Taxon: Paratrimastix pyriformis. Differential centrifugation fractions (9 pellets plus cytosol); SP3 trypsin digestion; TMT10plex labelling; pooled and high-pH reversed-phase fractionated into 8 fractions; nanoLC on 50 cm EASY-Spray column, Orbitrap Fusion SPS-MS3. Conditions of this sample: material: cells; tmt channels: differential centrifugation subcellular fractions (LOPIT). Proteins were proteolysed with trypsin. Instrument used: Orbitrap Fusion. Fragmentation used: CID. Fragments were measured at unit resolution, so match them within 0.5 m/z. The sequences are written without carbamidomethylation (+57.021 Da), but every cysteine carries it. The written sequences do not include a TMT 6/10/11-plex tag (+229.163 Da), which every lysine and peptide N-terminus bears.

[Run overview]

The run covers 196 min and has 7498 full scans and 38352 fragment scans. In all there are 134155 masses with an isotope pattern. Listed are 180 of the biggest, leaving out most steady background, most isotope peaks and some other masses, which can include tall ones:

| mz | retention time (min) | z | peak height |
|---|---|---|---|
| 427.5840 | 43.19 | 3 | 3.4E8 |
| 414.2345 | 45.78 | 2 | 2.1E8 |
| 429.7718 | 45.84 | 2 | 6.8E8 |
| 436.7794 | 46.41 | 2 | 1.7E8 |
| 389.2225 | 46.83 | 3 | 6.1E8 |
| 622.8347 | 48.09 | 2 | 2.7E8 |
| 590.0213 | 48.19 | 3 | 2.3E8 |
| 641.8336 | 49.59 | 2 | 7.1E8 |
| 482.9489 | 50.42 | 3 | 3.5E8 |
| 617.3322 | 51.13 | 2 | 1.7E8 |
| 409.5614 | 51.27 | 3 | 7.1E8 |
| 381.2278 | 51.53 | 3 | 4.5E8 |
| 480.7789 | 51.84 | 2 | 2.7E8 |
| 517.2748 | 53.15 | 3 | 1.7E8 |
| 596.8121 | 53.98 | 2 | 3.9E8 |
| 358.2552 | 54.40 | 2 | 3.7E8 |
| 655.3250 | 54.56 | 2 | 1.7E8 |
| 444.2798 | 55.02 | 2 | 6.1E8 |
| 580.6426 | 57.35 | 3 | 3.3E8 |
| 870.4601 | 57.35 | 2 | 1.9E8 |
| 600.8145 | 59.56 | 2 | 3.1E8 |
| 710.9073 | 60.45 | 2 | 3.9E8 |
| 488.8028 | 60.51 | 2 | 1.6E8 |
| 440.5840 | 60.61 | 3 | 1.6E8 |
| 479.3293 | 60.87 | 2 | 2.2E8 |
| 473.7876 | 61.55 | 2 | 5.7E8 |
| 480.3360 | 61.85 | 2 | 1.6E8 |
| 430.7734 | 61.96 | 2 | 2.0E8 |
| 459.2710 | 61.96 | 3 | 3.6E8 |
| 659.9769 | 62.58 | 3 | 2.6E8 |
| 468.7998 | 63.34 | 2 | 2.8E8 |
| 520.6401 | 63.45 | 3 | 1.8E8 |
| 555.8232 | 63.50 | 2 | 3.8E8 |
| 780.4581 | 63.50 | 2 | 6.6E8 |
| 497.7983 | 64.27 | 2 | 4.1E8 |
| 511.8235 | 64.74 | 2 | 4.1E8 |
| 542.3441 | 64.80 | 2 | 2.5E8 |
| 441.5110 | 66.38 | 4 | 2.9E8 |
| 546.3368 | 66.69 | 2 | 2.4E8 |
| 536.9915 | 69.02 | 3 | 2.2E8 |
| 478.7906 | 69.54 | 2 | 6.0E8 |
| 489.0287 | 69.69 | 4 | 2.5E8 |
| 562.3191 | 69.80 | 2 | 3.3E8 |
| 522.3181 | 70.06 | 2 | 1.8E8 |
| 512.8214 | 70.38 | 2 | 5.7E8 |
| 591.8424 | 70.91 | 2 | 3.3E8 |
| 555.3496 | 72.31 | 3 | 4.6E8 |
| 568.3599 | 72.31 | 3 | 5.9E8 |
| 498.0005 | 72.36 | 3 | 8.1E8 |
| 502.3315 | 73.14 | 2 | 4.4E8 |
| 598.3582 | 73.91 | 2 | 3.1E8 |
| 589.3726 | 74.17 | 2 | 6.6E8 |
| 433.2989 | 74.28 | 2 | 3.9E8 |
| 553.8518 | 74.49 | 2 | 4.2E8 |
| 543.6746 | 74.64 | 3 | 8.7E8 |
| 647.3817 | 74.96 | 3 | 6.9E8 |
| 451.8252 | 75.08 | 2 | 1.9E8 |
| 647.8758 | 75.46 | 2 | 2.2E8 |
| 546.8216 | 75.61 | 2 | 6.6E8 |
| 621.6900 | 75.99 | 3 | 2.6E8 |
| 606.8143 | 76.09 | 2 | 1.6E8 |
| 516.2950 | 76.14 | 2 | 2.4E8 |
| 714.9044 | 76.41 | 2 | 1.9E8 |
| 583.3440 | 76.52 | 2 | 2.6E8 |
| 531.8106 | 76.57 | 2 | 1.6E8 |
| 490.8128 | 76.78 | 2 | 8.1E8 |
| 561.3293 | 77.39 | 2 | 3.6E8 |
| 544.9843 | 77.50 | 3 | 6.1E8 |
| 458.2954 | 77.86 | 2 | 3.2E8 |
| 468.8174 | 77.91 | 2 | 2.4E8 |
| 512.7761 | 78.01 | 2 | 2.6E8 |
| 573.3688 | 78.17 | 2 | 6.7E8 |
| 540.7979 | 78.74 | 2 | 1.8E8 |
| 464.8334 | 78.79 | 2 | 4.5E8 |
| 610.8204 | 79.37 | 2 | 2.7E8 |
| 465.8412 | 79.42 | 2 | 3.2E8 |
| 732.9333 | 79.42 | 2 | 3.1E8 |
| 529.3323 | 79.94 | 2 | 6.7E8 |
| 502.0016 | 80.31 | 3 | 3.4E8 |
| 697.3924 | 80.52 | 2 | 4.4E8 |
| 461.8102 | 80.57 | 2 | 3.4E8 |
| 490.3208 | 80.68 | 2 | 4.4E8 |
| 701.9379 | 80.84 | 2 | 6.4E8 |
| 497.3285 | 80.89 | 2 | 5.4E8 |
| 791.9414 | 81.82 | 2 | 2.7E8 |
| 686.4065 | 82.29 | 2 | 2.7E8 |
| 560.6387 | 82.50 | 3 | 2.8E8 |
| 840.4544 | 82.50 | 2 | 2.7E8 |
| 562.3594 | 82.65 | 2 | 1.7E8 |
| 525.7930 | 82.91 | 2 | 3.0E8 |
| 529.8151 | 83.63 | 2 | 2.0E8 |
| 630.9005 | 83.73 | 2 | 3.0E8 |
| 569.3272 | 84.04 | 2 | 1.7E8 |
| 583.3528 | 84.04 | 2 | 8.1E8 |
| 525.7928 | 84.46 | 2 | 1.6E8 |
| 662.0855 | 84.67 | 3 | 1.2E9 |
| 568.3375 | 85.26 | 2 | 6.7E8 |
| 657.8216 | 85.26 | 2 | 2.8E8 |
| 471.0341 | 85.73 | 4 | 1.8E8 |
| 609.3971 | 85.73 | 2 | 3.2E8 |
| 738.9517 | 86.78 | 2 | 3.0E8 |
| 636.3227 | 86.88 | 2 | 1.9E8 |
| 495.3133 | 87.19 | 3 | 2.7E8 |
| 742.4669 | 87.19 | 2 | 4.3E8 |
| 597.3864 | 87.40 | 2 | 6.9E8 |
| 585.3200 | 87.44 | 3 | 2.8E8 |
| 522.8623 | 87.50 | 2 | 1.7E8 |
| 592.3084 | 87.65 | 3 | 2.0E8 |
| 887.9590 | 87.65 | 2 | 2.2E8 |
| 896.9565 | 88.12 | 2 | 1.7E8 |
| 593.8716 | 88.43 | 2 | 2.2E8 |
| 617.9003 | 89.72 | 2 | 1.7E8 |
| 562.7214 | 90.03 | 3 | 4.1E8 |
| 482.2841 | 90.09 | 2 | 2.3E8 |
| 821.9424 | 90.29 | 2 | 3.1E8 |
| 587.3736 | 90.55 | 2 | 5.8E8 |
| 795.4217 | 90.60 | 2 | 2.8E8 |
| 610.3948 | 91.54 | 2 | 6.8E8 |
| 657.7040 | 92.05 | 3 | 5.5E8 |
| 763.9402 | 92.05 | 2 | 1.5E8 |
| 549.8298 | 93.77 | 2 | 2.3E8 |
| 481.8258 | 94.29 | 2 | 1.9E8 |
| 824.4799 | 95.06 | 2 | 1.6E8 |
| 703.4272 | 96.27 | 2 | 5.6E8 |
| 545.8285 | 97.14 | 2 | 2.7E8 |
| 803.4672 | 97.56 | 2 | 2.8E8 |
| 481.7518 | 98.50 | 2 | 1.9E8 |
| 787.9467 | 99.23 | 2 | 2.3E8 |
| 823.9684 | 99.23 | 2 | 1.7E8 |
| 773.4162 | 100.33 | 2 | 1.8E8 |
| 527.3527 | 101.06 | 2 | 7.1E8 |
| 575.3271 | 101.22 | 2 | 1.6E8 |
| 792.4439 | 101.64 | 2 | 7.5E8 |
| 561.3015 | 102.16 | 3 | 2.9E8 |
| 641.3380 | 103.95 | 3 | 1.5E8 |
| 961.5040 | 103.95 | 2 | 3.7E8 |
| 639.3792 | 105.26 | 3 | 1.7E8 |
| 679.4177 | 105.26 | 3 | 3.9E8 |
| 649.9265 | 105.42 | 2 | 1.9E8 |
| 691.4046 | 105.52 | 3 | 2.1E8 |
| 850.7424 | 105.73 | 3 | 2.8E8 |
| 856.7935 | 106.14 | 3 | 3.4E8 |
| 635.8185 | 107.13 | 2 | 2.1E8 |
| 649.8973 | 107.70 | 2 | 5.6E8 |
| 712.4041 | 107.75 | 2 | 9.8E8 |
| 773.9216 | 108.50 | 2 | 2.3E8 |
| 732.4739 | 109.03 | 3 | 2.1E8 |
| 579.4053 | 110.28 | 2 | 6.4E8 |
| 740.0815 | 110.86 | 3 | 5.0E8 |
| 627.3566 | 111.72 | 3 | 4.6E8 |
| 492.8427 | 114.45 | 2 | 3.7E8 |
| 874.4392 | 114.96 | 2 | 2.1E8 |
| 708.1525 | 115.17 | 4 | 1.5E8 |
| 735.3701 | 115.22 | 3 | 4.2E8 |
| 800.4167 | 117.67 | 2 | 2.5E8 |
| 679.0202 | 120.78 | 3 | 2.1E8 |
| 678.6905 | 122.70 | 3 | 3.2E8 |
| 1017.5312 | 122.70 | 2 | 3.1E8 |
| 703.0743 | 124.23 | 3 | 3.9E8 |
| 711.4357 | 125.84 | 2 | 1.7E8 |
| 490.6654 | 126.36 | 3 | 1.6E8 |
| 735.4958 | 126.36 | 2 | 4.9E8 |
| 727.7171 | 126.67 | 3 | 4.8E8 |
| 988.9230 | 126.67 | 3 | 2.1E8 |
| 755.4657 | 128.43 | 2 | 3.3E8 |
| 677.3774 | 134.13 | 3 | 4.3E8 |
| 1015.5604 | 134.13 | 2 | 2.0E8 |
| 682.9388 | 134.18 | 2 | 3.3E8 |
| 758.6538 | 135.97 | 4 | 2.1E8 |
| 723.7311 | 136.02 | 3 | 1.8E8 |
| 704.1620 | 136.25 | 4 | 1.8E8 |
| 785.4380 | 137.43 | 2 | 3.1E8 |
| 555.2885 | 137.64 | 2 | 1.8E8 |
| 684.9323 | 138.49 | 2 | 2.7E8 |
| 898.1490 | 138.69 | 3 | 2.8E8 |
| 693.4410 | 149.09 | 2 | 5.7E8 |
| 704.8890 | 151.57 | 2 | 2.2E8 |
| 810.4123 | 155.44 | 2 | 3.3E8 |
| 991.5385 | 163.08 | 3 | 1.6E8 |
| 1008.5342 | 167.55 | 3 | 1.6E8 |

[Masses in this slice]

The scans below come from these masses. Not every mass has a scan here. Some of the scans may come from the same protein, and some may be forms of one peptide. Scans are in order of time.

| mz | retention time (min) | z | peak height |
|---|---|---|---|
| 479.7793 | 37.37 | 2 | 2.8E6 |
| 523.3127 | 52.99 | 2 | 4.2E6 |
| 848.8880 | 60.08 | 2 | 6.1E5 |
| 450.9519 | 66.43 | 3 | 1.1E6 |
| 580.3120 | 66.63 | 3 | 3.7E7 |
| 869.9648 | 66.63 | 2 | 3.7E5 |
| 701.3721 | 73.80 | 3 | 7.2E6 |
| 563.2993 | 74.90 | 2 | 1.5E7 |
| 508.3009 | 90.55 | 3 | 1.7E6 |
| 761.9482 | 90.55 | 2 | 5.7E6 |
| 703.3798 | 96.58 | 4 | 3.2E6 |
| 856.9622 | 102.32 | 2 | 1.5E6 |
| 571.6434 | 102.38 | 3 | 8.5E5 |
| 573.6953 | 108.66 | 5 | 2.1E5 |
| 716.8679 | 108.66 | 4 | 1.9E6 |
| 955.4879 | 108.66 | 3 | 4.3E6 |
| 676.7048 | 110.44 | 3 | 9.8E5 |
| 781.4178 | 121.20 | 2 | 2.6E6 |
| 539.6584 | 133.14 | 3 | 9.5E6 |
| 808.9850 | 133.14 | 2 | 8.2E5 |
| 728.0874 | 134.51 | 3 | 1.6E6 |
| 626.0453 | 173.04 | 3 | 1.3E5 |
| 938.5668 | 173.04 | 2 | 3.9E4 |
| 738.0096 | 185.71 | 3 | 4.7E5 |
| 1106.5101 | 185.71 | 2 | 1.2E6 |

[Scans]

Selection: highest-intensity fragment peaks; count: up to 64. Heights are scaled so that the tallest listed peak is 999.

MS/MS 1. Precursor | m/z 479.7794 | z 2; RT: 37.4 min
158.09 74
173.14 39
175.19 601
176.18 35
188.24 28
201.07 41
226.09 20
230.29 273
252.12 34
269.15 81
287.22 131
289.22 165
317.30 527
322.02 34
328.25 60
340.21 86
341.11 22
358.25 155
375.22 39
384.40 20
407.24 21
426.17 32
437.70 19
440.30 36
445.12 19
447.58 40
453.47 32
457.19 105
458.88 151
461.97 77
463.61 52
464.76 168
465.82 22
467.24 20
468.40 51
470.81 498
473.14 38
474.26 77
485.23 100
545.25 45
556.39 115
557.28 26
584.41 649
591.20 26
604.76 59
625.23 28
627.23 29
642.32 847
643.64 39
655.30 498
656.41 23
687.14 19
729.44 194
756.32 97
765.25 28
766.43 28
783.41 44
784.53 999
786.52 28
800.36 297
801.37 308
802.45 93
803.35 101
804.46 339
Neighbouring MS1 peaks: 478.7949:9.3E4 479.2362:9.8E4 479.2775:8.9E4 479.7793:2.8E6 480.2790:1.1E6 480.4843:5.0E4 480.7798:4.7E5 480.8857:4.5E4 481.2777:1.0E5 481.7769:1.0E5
Best hit: SPAVAER
Estimated confidence: 99%
Protein: beta-N-acetylhexosaminidase (PAPYR_883, A0ABQ8UT37)
Peak identities:
| m/z | ion |
|---|---|
| 158.09 | y1-NH3 |
| 175.19 | y1 |
| 287.22 | y2-NH3 |
| 289.22 | a1 |
| 317.30 | b1 |
| 358.25 | y3-NH3 |
| 375.22 | y3 |
| 457.19 | a3 or y4-NH3 |
| 467.24 | b3-H2O |
| 470.81 | parent-H2O^2 |
| 474.26 | y4 |
| 485.23 | b3 |
| 545.25 | y5 |
| 556.39 | a4 |
| 584.41 | b4 |
| 642.32 | y6 |
| 655.30 | b5 |
| 656.41 | b5 iso1 |
| 766.43 | b6-H2O |
| 784.53 | b6 |

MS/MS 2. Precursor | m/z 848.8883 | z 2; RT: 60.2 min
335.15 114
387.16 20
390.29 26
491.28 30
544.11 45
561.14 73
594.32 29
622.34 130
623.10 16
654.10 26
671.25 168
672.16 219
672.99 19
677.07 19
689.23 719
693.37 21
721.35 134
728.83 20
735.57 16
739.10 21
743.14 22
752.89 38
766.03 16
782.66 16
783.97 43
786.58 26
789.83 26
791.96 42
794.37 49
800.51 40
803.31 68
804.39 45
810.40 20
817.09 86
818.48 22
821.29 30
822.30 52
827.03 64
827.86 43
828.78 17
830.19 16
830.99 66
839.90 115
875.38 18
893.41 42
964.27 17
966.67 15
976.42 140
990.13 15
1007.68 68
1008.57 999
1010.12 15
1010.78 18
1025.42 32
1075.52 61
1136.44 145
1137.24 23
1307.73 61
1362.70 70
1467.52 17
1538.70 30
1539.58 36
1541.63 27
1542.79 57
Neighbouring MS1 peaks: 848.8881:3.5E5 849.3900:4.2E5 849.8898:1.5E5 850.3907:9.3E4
Best hit: CTMVTADQPECR
Estimated confidence: 99%
Protein: beta-N-acetylhexosaminidase (PAPYR_883, A0ABQ8UT37)
Peak identities:
| m/z | ion |
|---|---|
| 335.15 | y2 |
| 390.29 | b1 |
| 491.28 | b2 |
| 544.11 | y4-NH3 |
| 561.14 | y4 |
| 594.32 | a3 |
| 622.34 | b3 |
| 671.25 | y5-H2O |
| 672.16 | y5-NH3 |
| 672.99 | y5-NH3 iso1 |
| 689.23 | y5 |
| 693.37 | a4 |
| 721.35 | b4 |
| 794.37 | a5 |
| 822.30 | b5 |
| 839.90 | parent-H2O^2 |
| 893.41 | b6 |
| 976.42 | y8 |
| 1008.57 | b7 |
| 1075.52 | y9 |
| 1136.44 | b8 |
| 1307.73 | y11 |
| 1362.70 | b10 |

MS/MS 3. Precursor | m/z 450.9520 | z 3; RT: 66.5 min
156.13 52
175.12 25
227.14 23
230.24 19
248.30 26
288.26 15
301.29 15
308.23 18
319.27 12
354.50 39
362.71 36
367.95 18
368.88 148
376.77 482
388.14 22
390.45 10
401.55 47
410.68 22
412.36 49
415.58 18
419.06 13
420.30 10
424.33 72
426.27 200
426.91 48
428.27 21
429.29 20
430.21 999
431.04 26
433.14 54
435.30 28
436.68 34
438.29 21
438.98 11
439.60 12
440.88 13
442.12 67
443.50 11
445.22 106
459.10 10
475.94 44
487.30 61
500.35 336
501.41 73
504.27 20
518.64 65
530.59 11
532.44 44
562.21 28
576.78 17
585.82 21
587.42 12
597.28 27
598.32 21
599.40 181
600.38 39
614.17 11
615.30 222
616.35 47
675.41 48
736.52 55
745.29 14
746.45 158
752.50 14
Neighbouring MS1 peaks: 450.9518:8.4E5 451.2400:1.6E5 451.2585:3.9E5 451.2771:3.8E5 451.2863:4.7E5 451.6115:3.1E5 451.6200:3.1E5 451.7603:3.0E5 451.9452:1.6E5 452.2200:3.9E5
Best hit: GTVQHVVLLR
Estimated confidence: 99%
Protein: Polypyrimidine tract-binding protein 3 (PAPYR_3350, A0ABQ8USK8)
Peak identities:
| m/z | ion |
|---|---|
| 175.12 | y1 |
| 368.88 | y6^2 |
| 376.77 | b5^2 |
| 388.14 | b2 |
| 426.27 | b6^2 |
| 445.22 | parent-H2O^3 |
| 475.94 | b7^2 |
| 487.30 | b3 |
| 500.35 | y4 |
| 501.41 | y4 iso1 |
| 532.44 | b8^2 |
| 599.40 | y5 |
| 600.38 | y5 iso1 |
| 615.30 | b4 |
| 616.35 | b4 iso1 |
| 736.52 | y6 |

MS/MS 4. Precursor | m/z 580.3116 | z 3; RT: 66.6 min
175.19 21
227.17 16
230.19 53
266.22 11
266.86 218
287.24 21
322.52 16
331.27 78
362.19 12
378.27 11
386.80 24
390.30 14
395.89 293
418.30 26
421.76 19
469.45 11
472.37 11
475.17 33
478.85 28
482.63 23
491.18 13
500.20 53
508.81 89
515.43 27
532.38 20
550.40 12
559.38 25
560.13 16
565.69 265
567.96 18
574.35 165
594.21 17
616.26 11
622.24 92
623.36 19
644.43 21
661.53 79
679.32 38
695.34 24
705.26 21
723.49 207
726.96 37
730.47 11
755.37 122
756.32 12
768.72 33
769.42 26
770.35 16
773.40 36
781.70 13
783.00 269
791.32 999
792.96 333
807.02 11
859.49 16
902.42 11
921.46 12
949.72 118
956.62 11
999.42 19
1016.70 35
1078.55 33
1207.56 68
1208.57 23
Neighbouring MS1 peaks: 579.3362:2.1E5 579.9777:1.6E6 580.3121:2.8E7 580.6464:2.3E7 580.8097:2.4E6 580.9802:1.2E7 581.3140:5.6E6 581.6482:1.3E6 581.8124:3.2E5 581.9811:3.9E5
Best hit: GMGFTPEEEKR
Estimated confidence: 99%
Protein: beta-N-acetylhexosaminidase (PAPYR_883, A0ABQ8UT37)
Peak identities:
| m/z | ion |
|---|---|
| 175.19 | y1 |
| 266.86 | y2^2 |
| 287.24 | b1 |
| 331.27 | y3^2 |
| 395.89 | y4^2 |
| 418.30 | b2 |
| 508.81 | y6^2 |
| 515.43 | y2-NH3 |
| 559.38 | y7^2 |
| 574.35 | parent-H2O^3 |
| 622.24 | b4 |
| 623.36 | b4 iso1 |
| 644.43 | y3-NH3 |
| 723.49 | b5 |
| 726.96 | y10^2 |
| 773.40 | y4-NH3 |
| 783.00 | b10^2 |
| 949.72 | b7 |
| 1016.70 | y6 |
| 1078.55 | b8 |
| 1207.56 | b9 |
| 1208.57 | b9 iso1 |

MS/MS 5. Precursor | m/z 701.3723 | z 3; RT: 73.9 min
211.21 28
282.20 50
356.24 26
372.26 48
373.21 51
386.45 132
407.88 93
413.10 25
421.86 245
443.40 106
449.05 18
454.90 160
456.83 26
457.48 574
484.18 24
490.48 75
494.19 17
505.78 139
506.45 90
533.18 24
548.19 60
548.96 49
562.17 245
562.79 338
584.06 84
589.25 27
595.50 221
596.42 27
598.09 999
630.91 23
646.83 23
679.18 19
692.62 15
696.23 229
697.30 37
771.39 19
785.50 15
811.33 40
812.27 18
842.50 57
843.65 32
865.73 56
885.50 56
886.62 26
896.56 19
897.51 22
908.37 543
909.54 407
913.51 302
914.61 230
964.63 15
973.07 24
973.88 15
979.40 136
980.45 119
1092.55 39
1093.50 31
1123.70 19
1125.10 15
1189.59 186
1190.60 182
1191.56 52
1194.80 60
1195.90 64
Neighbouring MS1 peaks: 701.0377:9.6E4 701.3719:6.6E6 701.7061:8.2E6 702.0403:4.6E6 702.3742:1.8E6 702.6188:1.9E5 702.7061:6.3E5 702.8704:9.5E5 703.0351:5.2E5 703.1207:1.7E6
Best hit: RGISQAAPLAPDYCPTR
Estimated confidence: 99%
Protein: beta-N-acetylhexosaminidase (PAPYR_883, A0ABQ8UT37)
Peak identities:
| m/z | ion |
|---|---|
| 356.24 | y3-NH3 |
| 373.21 | y3 |
| 386.45 | b5^2 |
| 421.86 | b6^2 |
| 443.40 | b2 |
| 454.90 | y7^2 |
| 457.48 | b7^2 |
| 490.48 | y8^2 |
| 505.78 | b8^2 |
| 533.18 | y4 |
| 562.79 | b9^2 |
| 595.50 | y10^2 |
| 598.09 | b10^2 |
| 630.91 | y11^2 |
| 696.23 | y5 |
| 697.30 | y5 iso1 |
| 811.33 | y6 |
| 812.27 | y6 iso1 |
| 842.50 | b6 |
| 843.65 | b6 iso1 |
| 885.50 | a7 |
| 908.37 | y7 |
| 909.54 | y7 iso1 |
| 913.51 | b7 |
| 979.40 | y8 |
| 1092.55 | y9 |
| 1093.50 | y9 iso1 |
| 1123.70 | b9 |
| 1189.59 | y10 |
| 1194.80 | b10 |

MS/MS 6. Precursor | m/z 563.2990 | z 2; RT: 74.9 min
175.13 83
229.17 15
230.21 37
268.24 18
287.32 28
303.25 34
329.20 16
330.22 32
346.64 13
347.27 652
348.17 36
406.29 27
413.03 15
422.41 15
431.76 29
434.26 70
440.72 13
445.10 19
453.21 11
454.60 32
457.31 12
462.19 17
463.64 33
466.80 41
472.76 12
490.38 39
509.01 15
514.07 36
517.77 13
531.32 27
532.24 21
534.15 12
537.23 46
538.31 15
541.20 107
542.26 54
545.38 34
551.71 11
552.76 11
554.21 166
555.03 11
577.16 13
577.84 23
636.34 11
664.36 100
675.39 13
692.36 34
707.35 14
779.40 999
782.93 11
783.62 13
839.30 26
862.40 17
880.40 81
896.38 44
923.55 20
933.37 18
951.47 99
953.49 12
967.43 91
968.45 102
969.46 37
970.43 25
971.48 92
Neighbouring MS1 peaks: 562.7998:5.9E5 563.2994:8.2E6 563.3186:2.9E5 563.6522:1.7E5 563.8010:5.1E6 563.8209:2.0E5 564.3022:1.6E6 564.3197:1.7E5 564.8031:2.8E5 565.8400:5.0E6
Best hit: GFMVDTAR
Estimated confidence: 99%
Protein: beta-N-acetylhexosaminidase (PAPYR_883, A0ABQ8UT37)
Peak identities:
| m/z | ion |
|---|---|
| 175.13 | y1 |
| 287.32 | b1 |
| 330.22 | y3-NH3 |
| 347.27 | y3 |
| 406.29 | a2 |
| 434.26 | b2 |
| 537.23 | a3 |
| 554.21 | parent-H2O^2 |
| 664.36 | b4 |
| 692.36 | y6 |
| 779.40 | b5 |
| 839.30 | y7 |
| 880.40 | b6 |
| 923.55 | a7 |
| 951.47 | b7 |

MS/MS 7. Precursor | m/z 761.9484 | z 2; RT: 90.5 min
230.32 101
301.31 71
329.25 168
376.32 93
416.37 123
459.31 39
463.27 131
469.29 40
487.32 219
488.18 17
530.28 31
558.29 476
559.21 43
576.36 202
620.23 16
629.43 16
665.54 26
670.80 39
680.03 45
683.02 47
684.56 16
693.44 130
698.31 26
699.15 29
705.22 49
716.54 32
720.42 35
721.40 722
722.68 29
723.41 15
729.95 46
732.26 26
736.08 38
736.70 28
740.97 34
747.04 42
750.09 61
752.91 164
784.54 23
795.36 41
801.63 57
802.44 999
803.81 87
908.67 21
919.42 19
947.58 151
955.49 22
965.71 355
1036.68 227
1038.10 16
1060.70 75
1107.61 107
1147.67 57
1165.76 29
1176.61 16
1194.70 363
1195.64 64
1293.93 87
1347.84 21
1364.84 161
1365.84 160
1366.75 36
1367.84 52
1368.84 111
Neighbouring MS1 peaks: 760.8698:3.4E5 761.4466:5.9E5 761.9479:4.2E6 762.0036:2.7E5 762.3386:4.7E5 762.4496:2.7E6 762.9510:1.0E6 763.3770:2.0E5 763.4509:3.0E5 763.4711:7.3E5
Best hit: VSAAYPELSK
Estimated confidence: 99%
Protein: beta-N-acetylhexosaminidase (PAPYR_883, A0ABQ8UT37)
Peak identities:
| m/z | ion |
|---|---|
| 301.31 | a1 |
| 329.25 | b1 |
| 376.32 | y1 |
| 416.37 | b2 |
| 459.31 | a3 |
| 463.27 | y2 |
| 469.29 | b3-H2O |
| 487.32 | b3 |
| 488.18 | b3 iso1 |
| 530.28 | a4 |
| 558.29 | b4 |
| 559.21 | b4 iso1 |
| 576.36 | y3 |
| 693.44 | a5 |
| 721.40 | b5 |
| 752.91 | parent-H2O^2 |
| 784.54 | y5-H2O |
| 802.44 | y5 |
| 947.58 | b7 |
| 965.71 | y6 |
| 1036.68 | y7 |
| 1060.70 | b8 |
| 1107.61 | y8 |
| 1147.67 | b9 |
| 1176.61 | y9-H2O |
| 1194.70 | y9 |
| 1195.64 | y9 iso1 |

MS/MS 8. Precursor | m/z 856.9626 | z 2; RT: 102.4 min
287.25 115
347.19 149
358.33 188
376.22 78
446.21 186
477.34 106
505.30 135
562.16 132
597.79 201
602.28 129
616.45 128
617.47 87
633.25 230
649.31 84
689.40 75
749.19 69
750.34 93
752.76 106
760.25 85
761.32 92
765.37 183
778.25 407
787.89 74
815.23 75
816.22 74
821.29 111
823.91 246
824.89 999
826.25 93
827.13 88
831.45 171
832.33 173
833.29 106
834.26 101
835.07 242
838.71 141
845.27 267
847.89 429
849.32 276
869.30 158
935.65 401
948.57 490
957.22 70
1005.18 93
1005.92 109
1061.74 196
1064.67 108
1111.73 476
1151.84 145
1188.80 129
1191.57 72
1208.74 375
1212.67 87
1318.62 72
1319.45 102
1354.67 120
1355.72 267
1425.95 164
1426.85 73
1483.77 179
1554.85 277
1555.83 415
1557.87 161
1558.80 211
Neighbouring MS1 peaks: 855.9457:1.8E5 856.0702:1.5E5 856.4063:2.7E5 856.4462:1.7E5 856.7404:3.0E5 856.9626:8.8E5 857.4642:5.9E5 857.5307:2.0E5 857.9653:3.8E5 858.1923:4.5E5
Best hit: GAFGSEAVYTAAAIR
Estimated confidence: 99%
Protein: beta-N-acetylhexosaminidase (PAPYR_883, A0ABQ8UT37)
Peak identities:
| m/z | ion |
|---|---|
| 287.25 | b1 |
| 358.33 | b2 |
| 477.34 | a3 |
| 505.30 | b3 |
| 562.16 | b4 |
| 602.28 | y6 |
| 649.31 | b5 |
| 750.34 | a6 |
| 765.37 | y7 |
| 778.25 | b6 |
| 831.45 | b7-H2O |
| 847.89 | parent-H2O^2 |
| 849.32 | b7 |
| 935.65 | y9 |
| 948.57 | b8 |
| 1064.67 | y10 |
| 1111.73 | b9 |
| 1151.84 | y11 |
| 1191.57 | y12-NH3 |
| 1208.74 | y12 |
| 1212.67 | b10 |
| 1354.67 | b12 |
| 1355.72 | y13 |
| 1425.95 | b13 |

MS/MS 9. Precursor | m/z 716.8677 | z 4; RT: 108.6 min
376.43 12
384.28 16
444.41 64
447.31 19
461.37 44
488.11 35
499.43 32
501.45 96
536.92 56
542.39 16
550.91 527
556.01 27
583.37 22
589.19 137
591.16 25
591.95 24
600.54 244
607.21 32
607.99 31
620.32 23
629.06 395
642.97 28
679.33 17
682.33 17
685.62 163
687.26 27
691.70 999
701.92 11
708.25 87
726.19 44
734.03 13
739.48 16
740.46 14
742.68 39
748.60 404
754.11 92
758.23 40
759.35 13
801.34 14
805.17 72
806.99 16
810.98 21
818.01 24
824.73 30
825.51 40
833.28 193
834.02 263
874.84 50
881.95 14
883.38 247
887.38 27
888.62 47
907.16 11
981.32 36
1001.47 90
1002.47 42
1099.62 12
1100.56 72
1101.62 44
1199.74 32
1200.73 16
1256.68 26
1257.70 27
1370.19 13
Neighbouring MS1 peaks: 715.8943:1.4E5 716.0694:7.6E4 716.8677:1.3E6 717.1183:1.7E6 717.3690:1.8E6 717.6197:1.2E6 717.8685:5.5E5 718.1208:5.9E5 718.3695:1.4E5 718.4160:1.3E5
Best hit: MYYAENVVGLNPANPDAHTMAK
Estimated confidence: 99%
Protein: beta-N-acetylhexosaminidase (PAPYR_883, A0ABQ8UT37)
Peak identities:
| m/z | ion |
|---|---|
| 499.43 | y12^3 |
| 501.45 | b6^2 |
| 589.19 | y15^3 |
| 600.54 | b8^2 |
| 629.06 | b9^2 |
| 642.97 | y10^2 |
| 685.62 | b10^2 |
| 687.26 | b3 |
| 691.70 | y11^2 |
| 742.68 | b11^2 |
| 748.60 | y12^2 |
| 758.23 | b4 |
| 759.35 | b4 iso1 |
| 805.17 | y13^2 |
| 833.28 | y14^2 |
| 883.38 | b14^2 or y15^2 |
| 1001.47 | b6 |
| 1100.56 | b7 |
| 1101.62 | b7 iso1 |
| 1199.74 | b8 |
| 1200.73 | b8 iso1 |
| 1256.68 | b9 |

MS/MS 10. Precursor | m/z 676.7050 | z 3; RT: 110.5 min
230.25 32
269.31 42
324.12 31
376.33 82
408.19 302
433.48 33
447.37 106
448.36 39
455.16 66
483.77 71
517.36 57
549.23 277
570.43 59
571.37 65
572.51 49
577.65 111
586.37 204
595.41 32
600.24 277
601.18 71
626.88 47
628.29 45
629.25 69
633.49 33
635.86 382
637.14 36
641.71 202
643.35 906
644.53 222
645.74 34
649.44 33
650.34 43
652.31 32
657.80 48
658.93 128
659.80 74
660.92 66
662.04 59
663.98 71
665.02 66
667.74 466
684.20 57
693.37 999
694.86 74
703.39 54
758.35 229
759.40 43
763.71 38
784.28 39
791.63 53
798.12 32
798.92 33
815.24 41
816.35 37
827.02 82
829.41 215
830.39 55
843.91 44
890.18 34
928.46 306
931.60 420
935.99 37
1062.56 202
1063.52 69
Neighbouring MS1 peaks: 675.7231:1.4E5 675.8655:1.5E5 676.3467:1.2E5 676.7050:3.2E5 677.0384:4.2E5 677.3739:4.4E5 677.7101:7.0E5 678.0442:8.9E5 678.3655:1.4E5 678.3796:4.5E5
Best hit: LWSSIDMHADPVAK
Estimated confidence: 99%
Protein: beta-N-acetylhexosaminidase (PAPYR_883, A0ABQ8UT37)
Peak identities:
| m/z | ion |
|---|---|
| 376.33 | y1 |
| 447.37 | y2 |
| 448.36 | y2 iso1 |
| 483.77 | y7^2 |
| 549.23 | y8^2 |
| 600.24 | b8^2 |
| 635.86 | b9^2 |
| 643.35 | y4 |
| 644.53 | y4 iso1 |
| 693.37 | b10^2 |
| 703.39 | b4 |
| 758.35 | y5 |
| 759.40 | y5 iso1 |
| 791.63 | b12^2 |
| 827.02 | b13^2 |
| 829.41 | y6 |
| 830.39 | y6 iso1 |
| 931.60 | b6 |
| 1062.56 | b7 |
| 1063.52 | b7 iso1 |

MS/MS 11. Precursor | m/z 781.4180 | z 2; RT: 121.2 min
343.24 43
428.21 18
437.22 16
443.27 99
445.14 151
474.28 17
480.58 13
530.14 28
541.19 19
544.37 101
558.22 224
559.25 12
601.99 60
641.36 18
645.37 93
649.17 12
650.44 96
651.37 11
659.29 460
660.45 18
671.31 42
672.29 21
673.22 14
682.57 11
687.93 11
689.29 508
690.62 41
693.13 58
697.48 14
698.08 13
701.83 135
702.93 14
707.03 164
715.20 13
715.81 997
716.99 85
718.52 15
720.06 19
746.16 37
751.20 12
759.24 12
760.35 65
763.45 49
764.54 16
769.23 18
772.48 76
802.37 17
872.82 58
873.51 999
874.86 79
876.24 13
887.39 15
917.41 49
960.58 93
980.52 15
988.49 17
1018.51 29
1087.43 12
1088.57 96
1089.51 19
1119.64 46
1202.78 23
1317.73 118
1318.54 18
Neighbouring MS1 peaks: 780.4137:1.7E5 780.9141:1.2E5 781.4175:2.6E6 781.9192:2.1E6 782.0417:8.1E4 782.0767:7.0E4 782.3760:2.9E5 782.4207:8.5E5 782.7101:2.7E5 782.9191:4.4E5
Best hit: NVTTDISQNDIL
Estimated confidence: 99%
Protein: Polypyrimidine tract-binding protein 3 (PAPYR_3350, A0ABQ8USK8)
Peak identities:
| m/z | ion |
|---|---|
| 343.24 | y3-NH3 |
| 443.27 | b2 |
| 474.28 | y4 |
| 544.37 | b3 |
| 645.37 | b4 |
| 671.31 | y6-H2O |
| 689.29 | y6 |
| 760.35 | b5 |
| 772.48 | parent-H2O^2 |
| 873.51 | b6 |
| 917.41 | y8 |
| 960.58 | b7 |
| 1018.51 | y9 |
| 1088.57 | b8 |
| 1089.51 | b8 iso1 |
| 1119.64 | y10 |
| 1202.78 | b9 |
| 1317.73 | b10 |
| 1318.54 | b10 iso1 |

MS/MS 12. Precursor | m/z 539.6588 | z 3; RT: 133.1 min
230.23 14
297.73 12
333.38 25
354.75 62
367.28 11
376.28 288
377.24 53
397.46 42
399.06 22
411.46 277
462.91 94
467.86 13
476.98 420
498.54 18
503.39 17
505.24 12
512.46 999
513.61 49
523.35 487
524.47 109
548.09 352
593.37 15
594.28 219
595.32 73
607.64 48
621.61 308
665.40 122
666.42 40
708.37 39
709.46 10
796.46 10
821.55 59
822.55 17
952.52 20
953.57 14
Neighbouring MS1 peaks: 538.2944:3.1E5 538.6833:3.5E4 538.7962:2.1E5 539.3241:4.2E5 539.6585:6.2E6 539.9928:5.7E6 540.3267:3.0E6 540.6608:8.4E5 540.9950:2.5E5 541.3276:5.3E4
Best hit: HILDLMAAFK
Estimated confidence: 99%
Protein: beta-N-acetylhexosaminidase (PAPYR_883, A0ABQ8UT37)
Peak identities:
| m/z | ion |
|---|---|
| 333.38 | y4^2 |
| 354.75 | b4^2 |
| 376.28 | y1 |
| 377.24 | y1 iso1 |
| 399.06 | y5^2 |
| 411.46 | b5^2 |
| 476.98 | b6^2 |
| 512.46 | b7^2 |
| 523.35 | y2 |
| 524.47 | y2 iso1 |
| 548.09 | b8^2 |
| 593.37 | b3 |
| 594.28 | y3 |
| 595.32 | y3 iso1 |
| 621.61 | b9^2 |
| 665.40 | y4 |
| 666.42 | y4 iso1 |
| 708.37 | b4 |
| 709.46 | b4 iso1 |
| 796.46 | y5 |
| 821.55 | b5 |
| 822.55 | b5 iso1 |
| 952.52 | b6 |
| 953.57 | b6 iso1 |

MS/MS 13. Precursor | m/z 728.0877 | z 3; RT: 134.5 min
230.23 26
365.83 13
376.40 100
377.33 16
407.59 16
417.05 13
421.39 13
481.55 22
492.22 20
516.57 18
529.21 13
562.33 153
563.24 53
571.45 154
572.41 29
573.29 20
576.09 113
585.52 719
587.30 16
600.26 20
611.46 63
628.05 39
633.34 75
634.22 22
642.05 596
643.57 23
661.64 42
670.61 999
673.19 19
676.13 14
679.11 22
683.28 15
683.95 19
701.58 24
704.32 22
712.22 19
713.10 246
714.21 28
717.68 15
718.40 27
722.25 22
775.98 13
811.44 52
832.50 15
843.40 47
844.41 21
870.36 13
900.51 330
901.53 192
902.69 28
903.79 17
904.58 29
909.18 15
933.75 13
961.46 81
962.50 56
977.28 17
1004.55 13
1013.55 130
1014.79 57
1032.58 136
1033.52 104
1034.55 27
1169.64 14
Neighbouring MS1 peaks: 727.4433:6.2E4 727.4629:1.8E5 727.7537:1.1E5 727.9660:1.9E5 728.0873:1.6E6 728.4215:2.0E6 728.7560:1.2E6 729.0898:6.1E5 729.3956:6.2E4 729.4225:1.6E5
Best hit: SVLATMEAHIGLPAWK
Estimated confidence: 99%
Protein: beta-N-acetylhexosaminidase (PAPYR_883, A0ABQ8UT37)
Peak identities:
| m/z | ion |
|---|---|
| 376.40 | y1 |
| 377.33 | y1 iso1 |
| 562.33 | y2 |
| 563.24 | y2 iso1 |
| 576.09 | y8^2 |
| 585.52 | b9^2 |
| 600.26 | b4 |
| 611.46 | y9^2 |
| 633.34 | y3 |
| 634.22 | y3 iso1 |
| 642.05 | b10^2 |
| 670.61 | b11^2 |
| 811.44 | b14^2 |
| 843.40 | y5 |
| 844.41 | y5 iso1 |
| 900.51 | y6 |
| 901.53 | y6 iso1 |
| 961.46 | b7 |
| 962.50 | b7 iso1 |
| 1013.55 | y7 |
| 1032.58 | b8 |
| 1033.52 | b8 iso1 |

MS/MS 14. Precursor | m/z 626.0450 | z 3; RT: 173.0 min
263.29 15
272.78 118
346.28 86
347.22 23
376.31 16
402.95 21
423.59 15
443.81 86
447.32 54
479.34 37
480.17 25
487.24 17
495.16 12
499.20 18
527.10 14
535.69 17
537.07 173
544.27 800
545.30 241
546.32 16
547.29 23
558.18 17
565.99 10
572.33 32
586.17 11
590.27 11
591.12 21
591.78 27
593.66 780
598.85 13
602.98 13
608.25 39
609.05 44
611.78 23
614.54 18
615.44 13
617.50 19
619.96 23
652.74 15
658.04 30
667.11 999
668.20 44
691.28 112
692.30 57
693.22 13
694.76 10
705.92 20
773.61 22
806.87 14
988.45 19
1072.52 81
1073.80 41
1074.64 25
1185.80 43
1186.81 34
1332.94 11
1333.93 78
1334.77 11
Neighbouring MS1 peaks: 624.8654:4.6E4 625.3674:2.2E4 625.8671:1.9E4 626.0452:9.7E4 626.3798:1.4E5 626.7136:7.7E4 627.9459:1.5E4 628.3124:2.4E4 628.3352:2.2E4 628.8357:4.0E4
Best hit: TLLSELADLFPAK
Estimated confidence: 99%
Protein: beta-N-acetylhexosaminidase (PAPYR_883, A0ABQ8UT37)
Peak identities:
| m/z | ion |
|---|---|
| 272.78 | y3^2 |
| 346.28 | y4^2 |
| 402.95 | y5^2 |
| 443.81 | b6^2 |
| 447.32 | y2 |
| 479.34 | b7^2 |
| 537.07 | b8^2 |
| 544.27 | y3 |
| 545.30 | y3 iso1 |
| 593.66 | b9^2 |
| 658.04 | b10-H2O^2 |
| 667.11 | b10^2 |
| 691.28 | y4 |
| 692.30 | y4 iso1 |
| 1072.52 | b8 |
| 1185.80 | b9 |
| 1186.81 | b9 iso1 |

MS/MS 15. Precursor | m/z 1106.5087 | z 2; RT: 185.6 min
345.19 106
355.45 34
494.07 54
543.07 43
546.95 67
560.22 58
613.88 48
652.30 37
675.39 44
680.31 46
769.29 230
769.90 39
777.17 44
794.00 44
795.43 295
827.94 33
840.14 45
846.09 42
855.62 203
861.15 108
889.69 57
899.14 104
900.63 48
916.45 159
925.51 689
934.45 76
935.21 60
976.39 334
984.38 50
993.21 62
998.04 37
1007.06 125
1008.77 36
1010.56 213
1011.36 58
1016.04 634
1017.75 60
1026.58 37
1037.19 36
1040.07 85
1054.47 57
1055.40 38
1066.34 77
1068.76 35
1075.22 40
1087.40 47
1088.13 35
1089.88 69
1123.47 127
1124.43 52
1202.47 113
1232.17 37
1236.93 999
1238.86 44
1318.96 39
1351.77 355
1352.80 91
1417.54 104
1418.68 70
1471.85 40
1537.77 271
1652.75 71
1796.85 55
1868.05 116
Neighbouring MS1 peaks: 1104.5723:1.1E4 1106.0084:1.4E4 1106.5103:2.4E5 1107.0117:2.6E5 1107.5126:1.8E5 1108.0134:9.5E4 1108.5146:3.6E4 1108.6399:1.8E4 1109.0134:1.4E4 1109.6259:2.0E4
Best hit: GMETFSQLLDWDGSAYY
Estimated confidence: 99%
Protein: beta-N-acetylhexosaminidase (PAPYR_883, A0ABQ8UT37)
Peak identities:
| m/z | ion |
|---|---|
| 345.19 | y2 |
| 560.22 | y5 |
| 675.39 | y6 |
| 795.43 | b5 |
| 861.15 | y7 |
| 976.39 | y8 |
| 1010.56 | b7 |
| 1011.36 | b7 iso1 |
| 1123.47 | b8 |
| 1124.43 | b8 iso1 |
| 1202.47 | y10 |
| 1236.93 | b9 |
| 1351.77 | b10 |
| 1352.80 | b10 iso1 |
| 1417.54 | y12 |
| 1418.68 | y12 iso1 |
| 1537.77 | b11 |
| 1652.75 | b12 |
| 1796.85 | b14 |
| 1868.05 | b15 |

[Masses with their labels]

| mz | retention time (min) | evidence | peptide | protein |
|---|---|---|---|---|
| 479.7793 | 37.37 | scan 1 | SPAVAER | beta-N-acetylhexosaminidase (A0ABQ8UT37) |
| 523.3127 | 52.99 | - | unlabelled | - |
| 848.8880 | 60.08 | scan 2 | CTMVTADQPECR | beta-N-acetylhexosaminidase (A0ABQ8UT37) |
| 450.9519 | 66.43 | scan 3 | GTVQHVVLLR | Polypyrimidine tract-binding protein 3 (A0ABQ8USK8) |
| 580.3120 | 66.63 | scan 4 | GMGFTPEEEKR | beta-N-acetylhexosaminidase (A0ABQ8UT37) |
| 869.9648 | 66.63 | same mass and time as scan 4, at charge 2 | GMGFTPEEEKR | beta-N-acetylhexosaminidase (A0ABQ8UT37) |
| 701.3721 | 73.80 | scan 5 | RGISQAAPLAPDYCPTR | beta-N-acetylhexosaminidase (A0ABQ8UT37) |
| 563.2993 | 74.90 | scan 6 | GFMVDTAR | beta-N-acetylhexosaminidase (A0ABQ8UT37) |
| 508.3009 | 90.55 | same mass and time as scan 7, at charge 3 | VSAAYPELSK | beta-N-acetylhexosaminidase (A0ABQ8UT37) |
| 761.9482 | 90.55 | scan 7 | VSAAYPELSK | beta-N-acetylhexosaminidase (A0ABQ8UT37) |
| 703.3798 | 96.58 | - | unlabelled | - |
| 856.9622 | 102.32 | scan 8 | GAFGSEAVYTAAAIR | beta-N-acetylhexosaminidase (A0ABQ8UT37) |
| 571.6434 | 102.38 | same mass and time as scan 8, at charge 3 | GAFGSEAVYTAAAIR | beta-N-acetylhexosaminidase (A0ABQ8UT37) |
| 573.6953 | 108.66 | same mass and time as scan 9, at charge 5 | MYYAENVVGLNPANPDAHTMAK | beta-N-acetylhexosaminidase (A0ABQ8UT37) |
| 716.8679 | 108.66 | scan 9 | MYYAENVVGLNPANPDAHTMAK | beta-N-acetylhexosaminidase (A0ABQ8UT37) |
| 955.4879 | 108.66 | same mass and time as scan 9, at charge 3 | MYYAENVVGLNPANPDAHTMAK | beta-N-acetylhexosaminidase (A0ABQ8UT37) |
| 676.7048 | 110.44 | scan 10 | LWSSIDMHADPVAK | beta-N-acetylhexosaminidase (A0ABQ8UT37) |
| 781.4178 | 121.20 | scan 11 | NVTTDISQNDIL | Polypyrimidine tract-binding protein 3 (A0ABQ8USK8) |
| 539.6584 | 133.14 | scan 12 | HILDLMAAFK | beta-N-acetylhexosaminidase (A0ABQ8UT37) |
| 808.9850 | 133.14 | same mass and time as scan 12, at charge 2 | HILDLMAAFK | beta-N-acetylhexosaminidase (A0ABQ8UT37) |
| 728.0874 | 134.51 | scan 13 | SVLATMEAHIGLPAWK | beta-N-acetylhexosaminidase (A0ABQ8UT37) |
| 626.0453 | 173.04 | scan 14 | TLLSELADLFPAK | beta-N-acetylhexosaminidase (A0ABQ8UT37) |
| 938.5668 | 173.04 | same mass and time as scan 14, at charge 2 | TLLSELADLFPAK | beta-N-acetylhexosaminidase (A0ABQ8UT37) |
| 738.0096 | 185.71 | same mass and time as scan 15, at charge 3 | GMETFSQLLDWDGSAYY | beta-N-acetylhexosaminidase (A0ABQ8UT37) |
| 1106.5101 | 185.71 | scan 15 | GMETFSQLLDWDGSAYY | beta-N-acetylhexosaminidase (A0ABQ8UT37) |

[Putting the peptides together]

- Scans 1, 2, 4, 5, 6, 7, 8, 9, 10, 12, 13, 14 and 15: 13 peptides of beta-N-acetylhexosaminidase (PAPYR_883, A0ABQ8UT37). These scans cover residues 361-376, 447-463, 481-488, 498-507, 524-533, 535-549, 639-673, 802-813, 836-846, 914-934 and 956-972 of its 1038 residues.
- Scans 3 and 11: 2 peptides of Polypyrimidine tract-binding protein 3 (PAPYR_3350, A0ABQ8USK8). These scans cover residues 27-38 and 45-54 of its 1048 residues.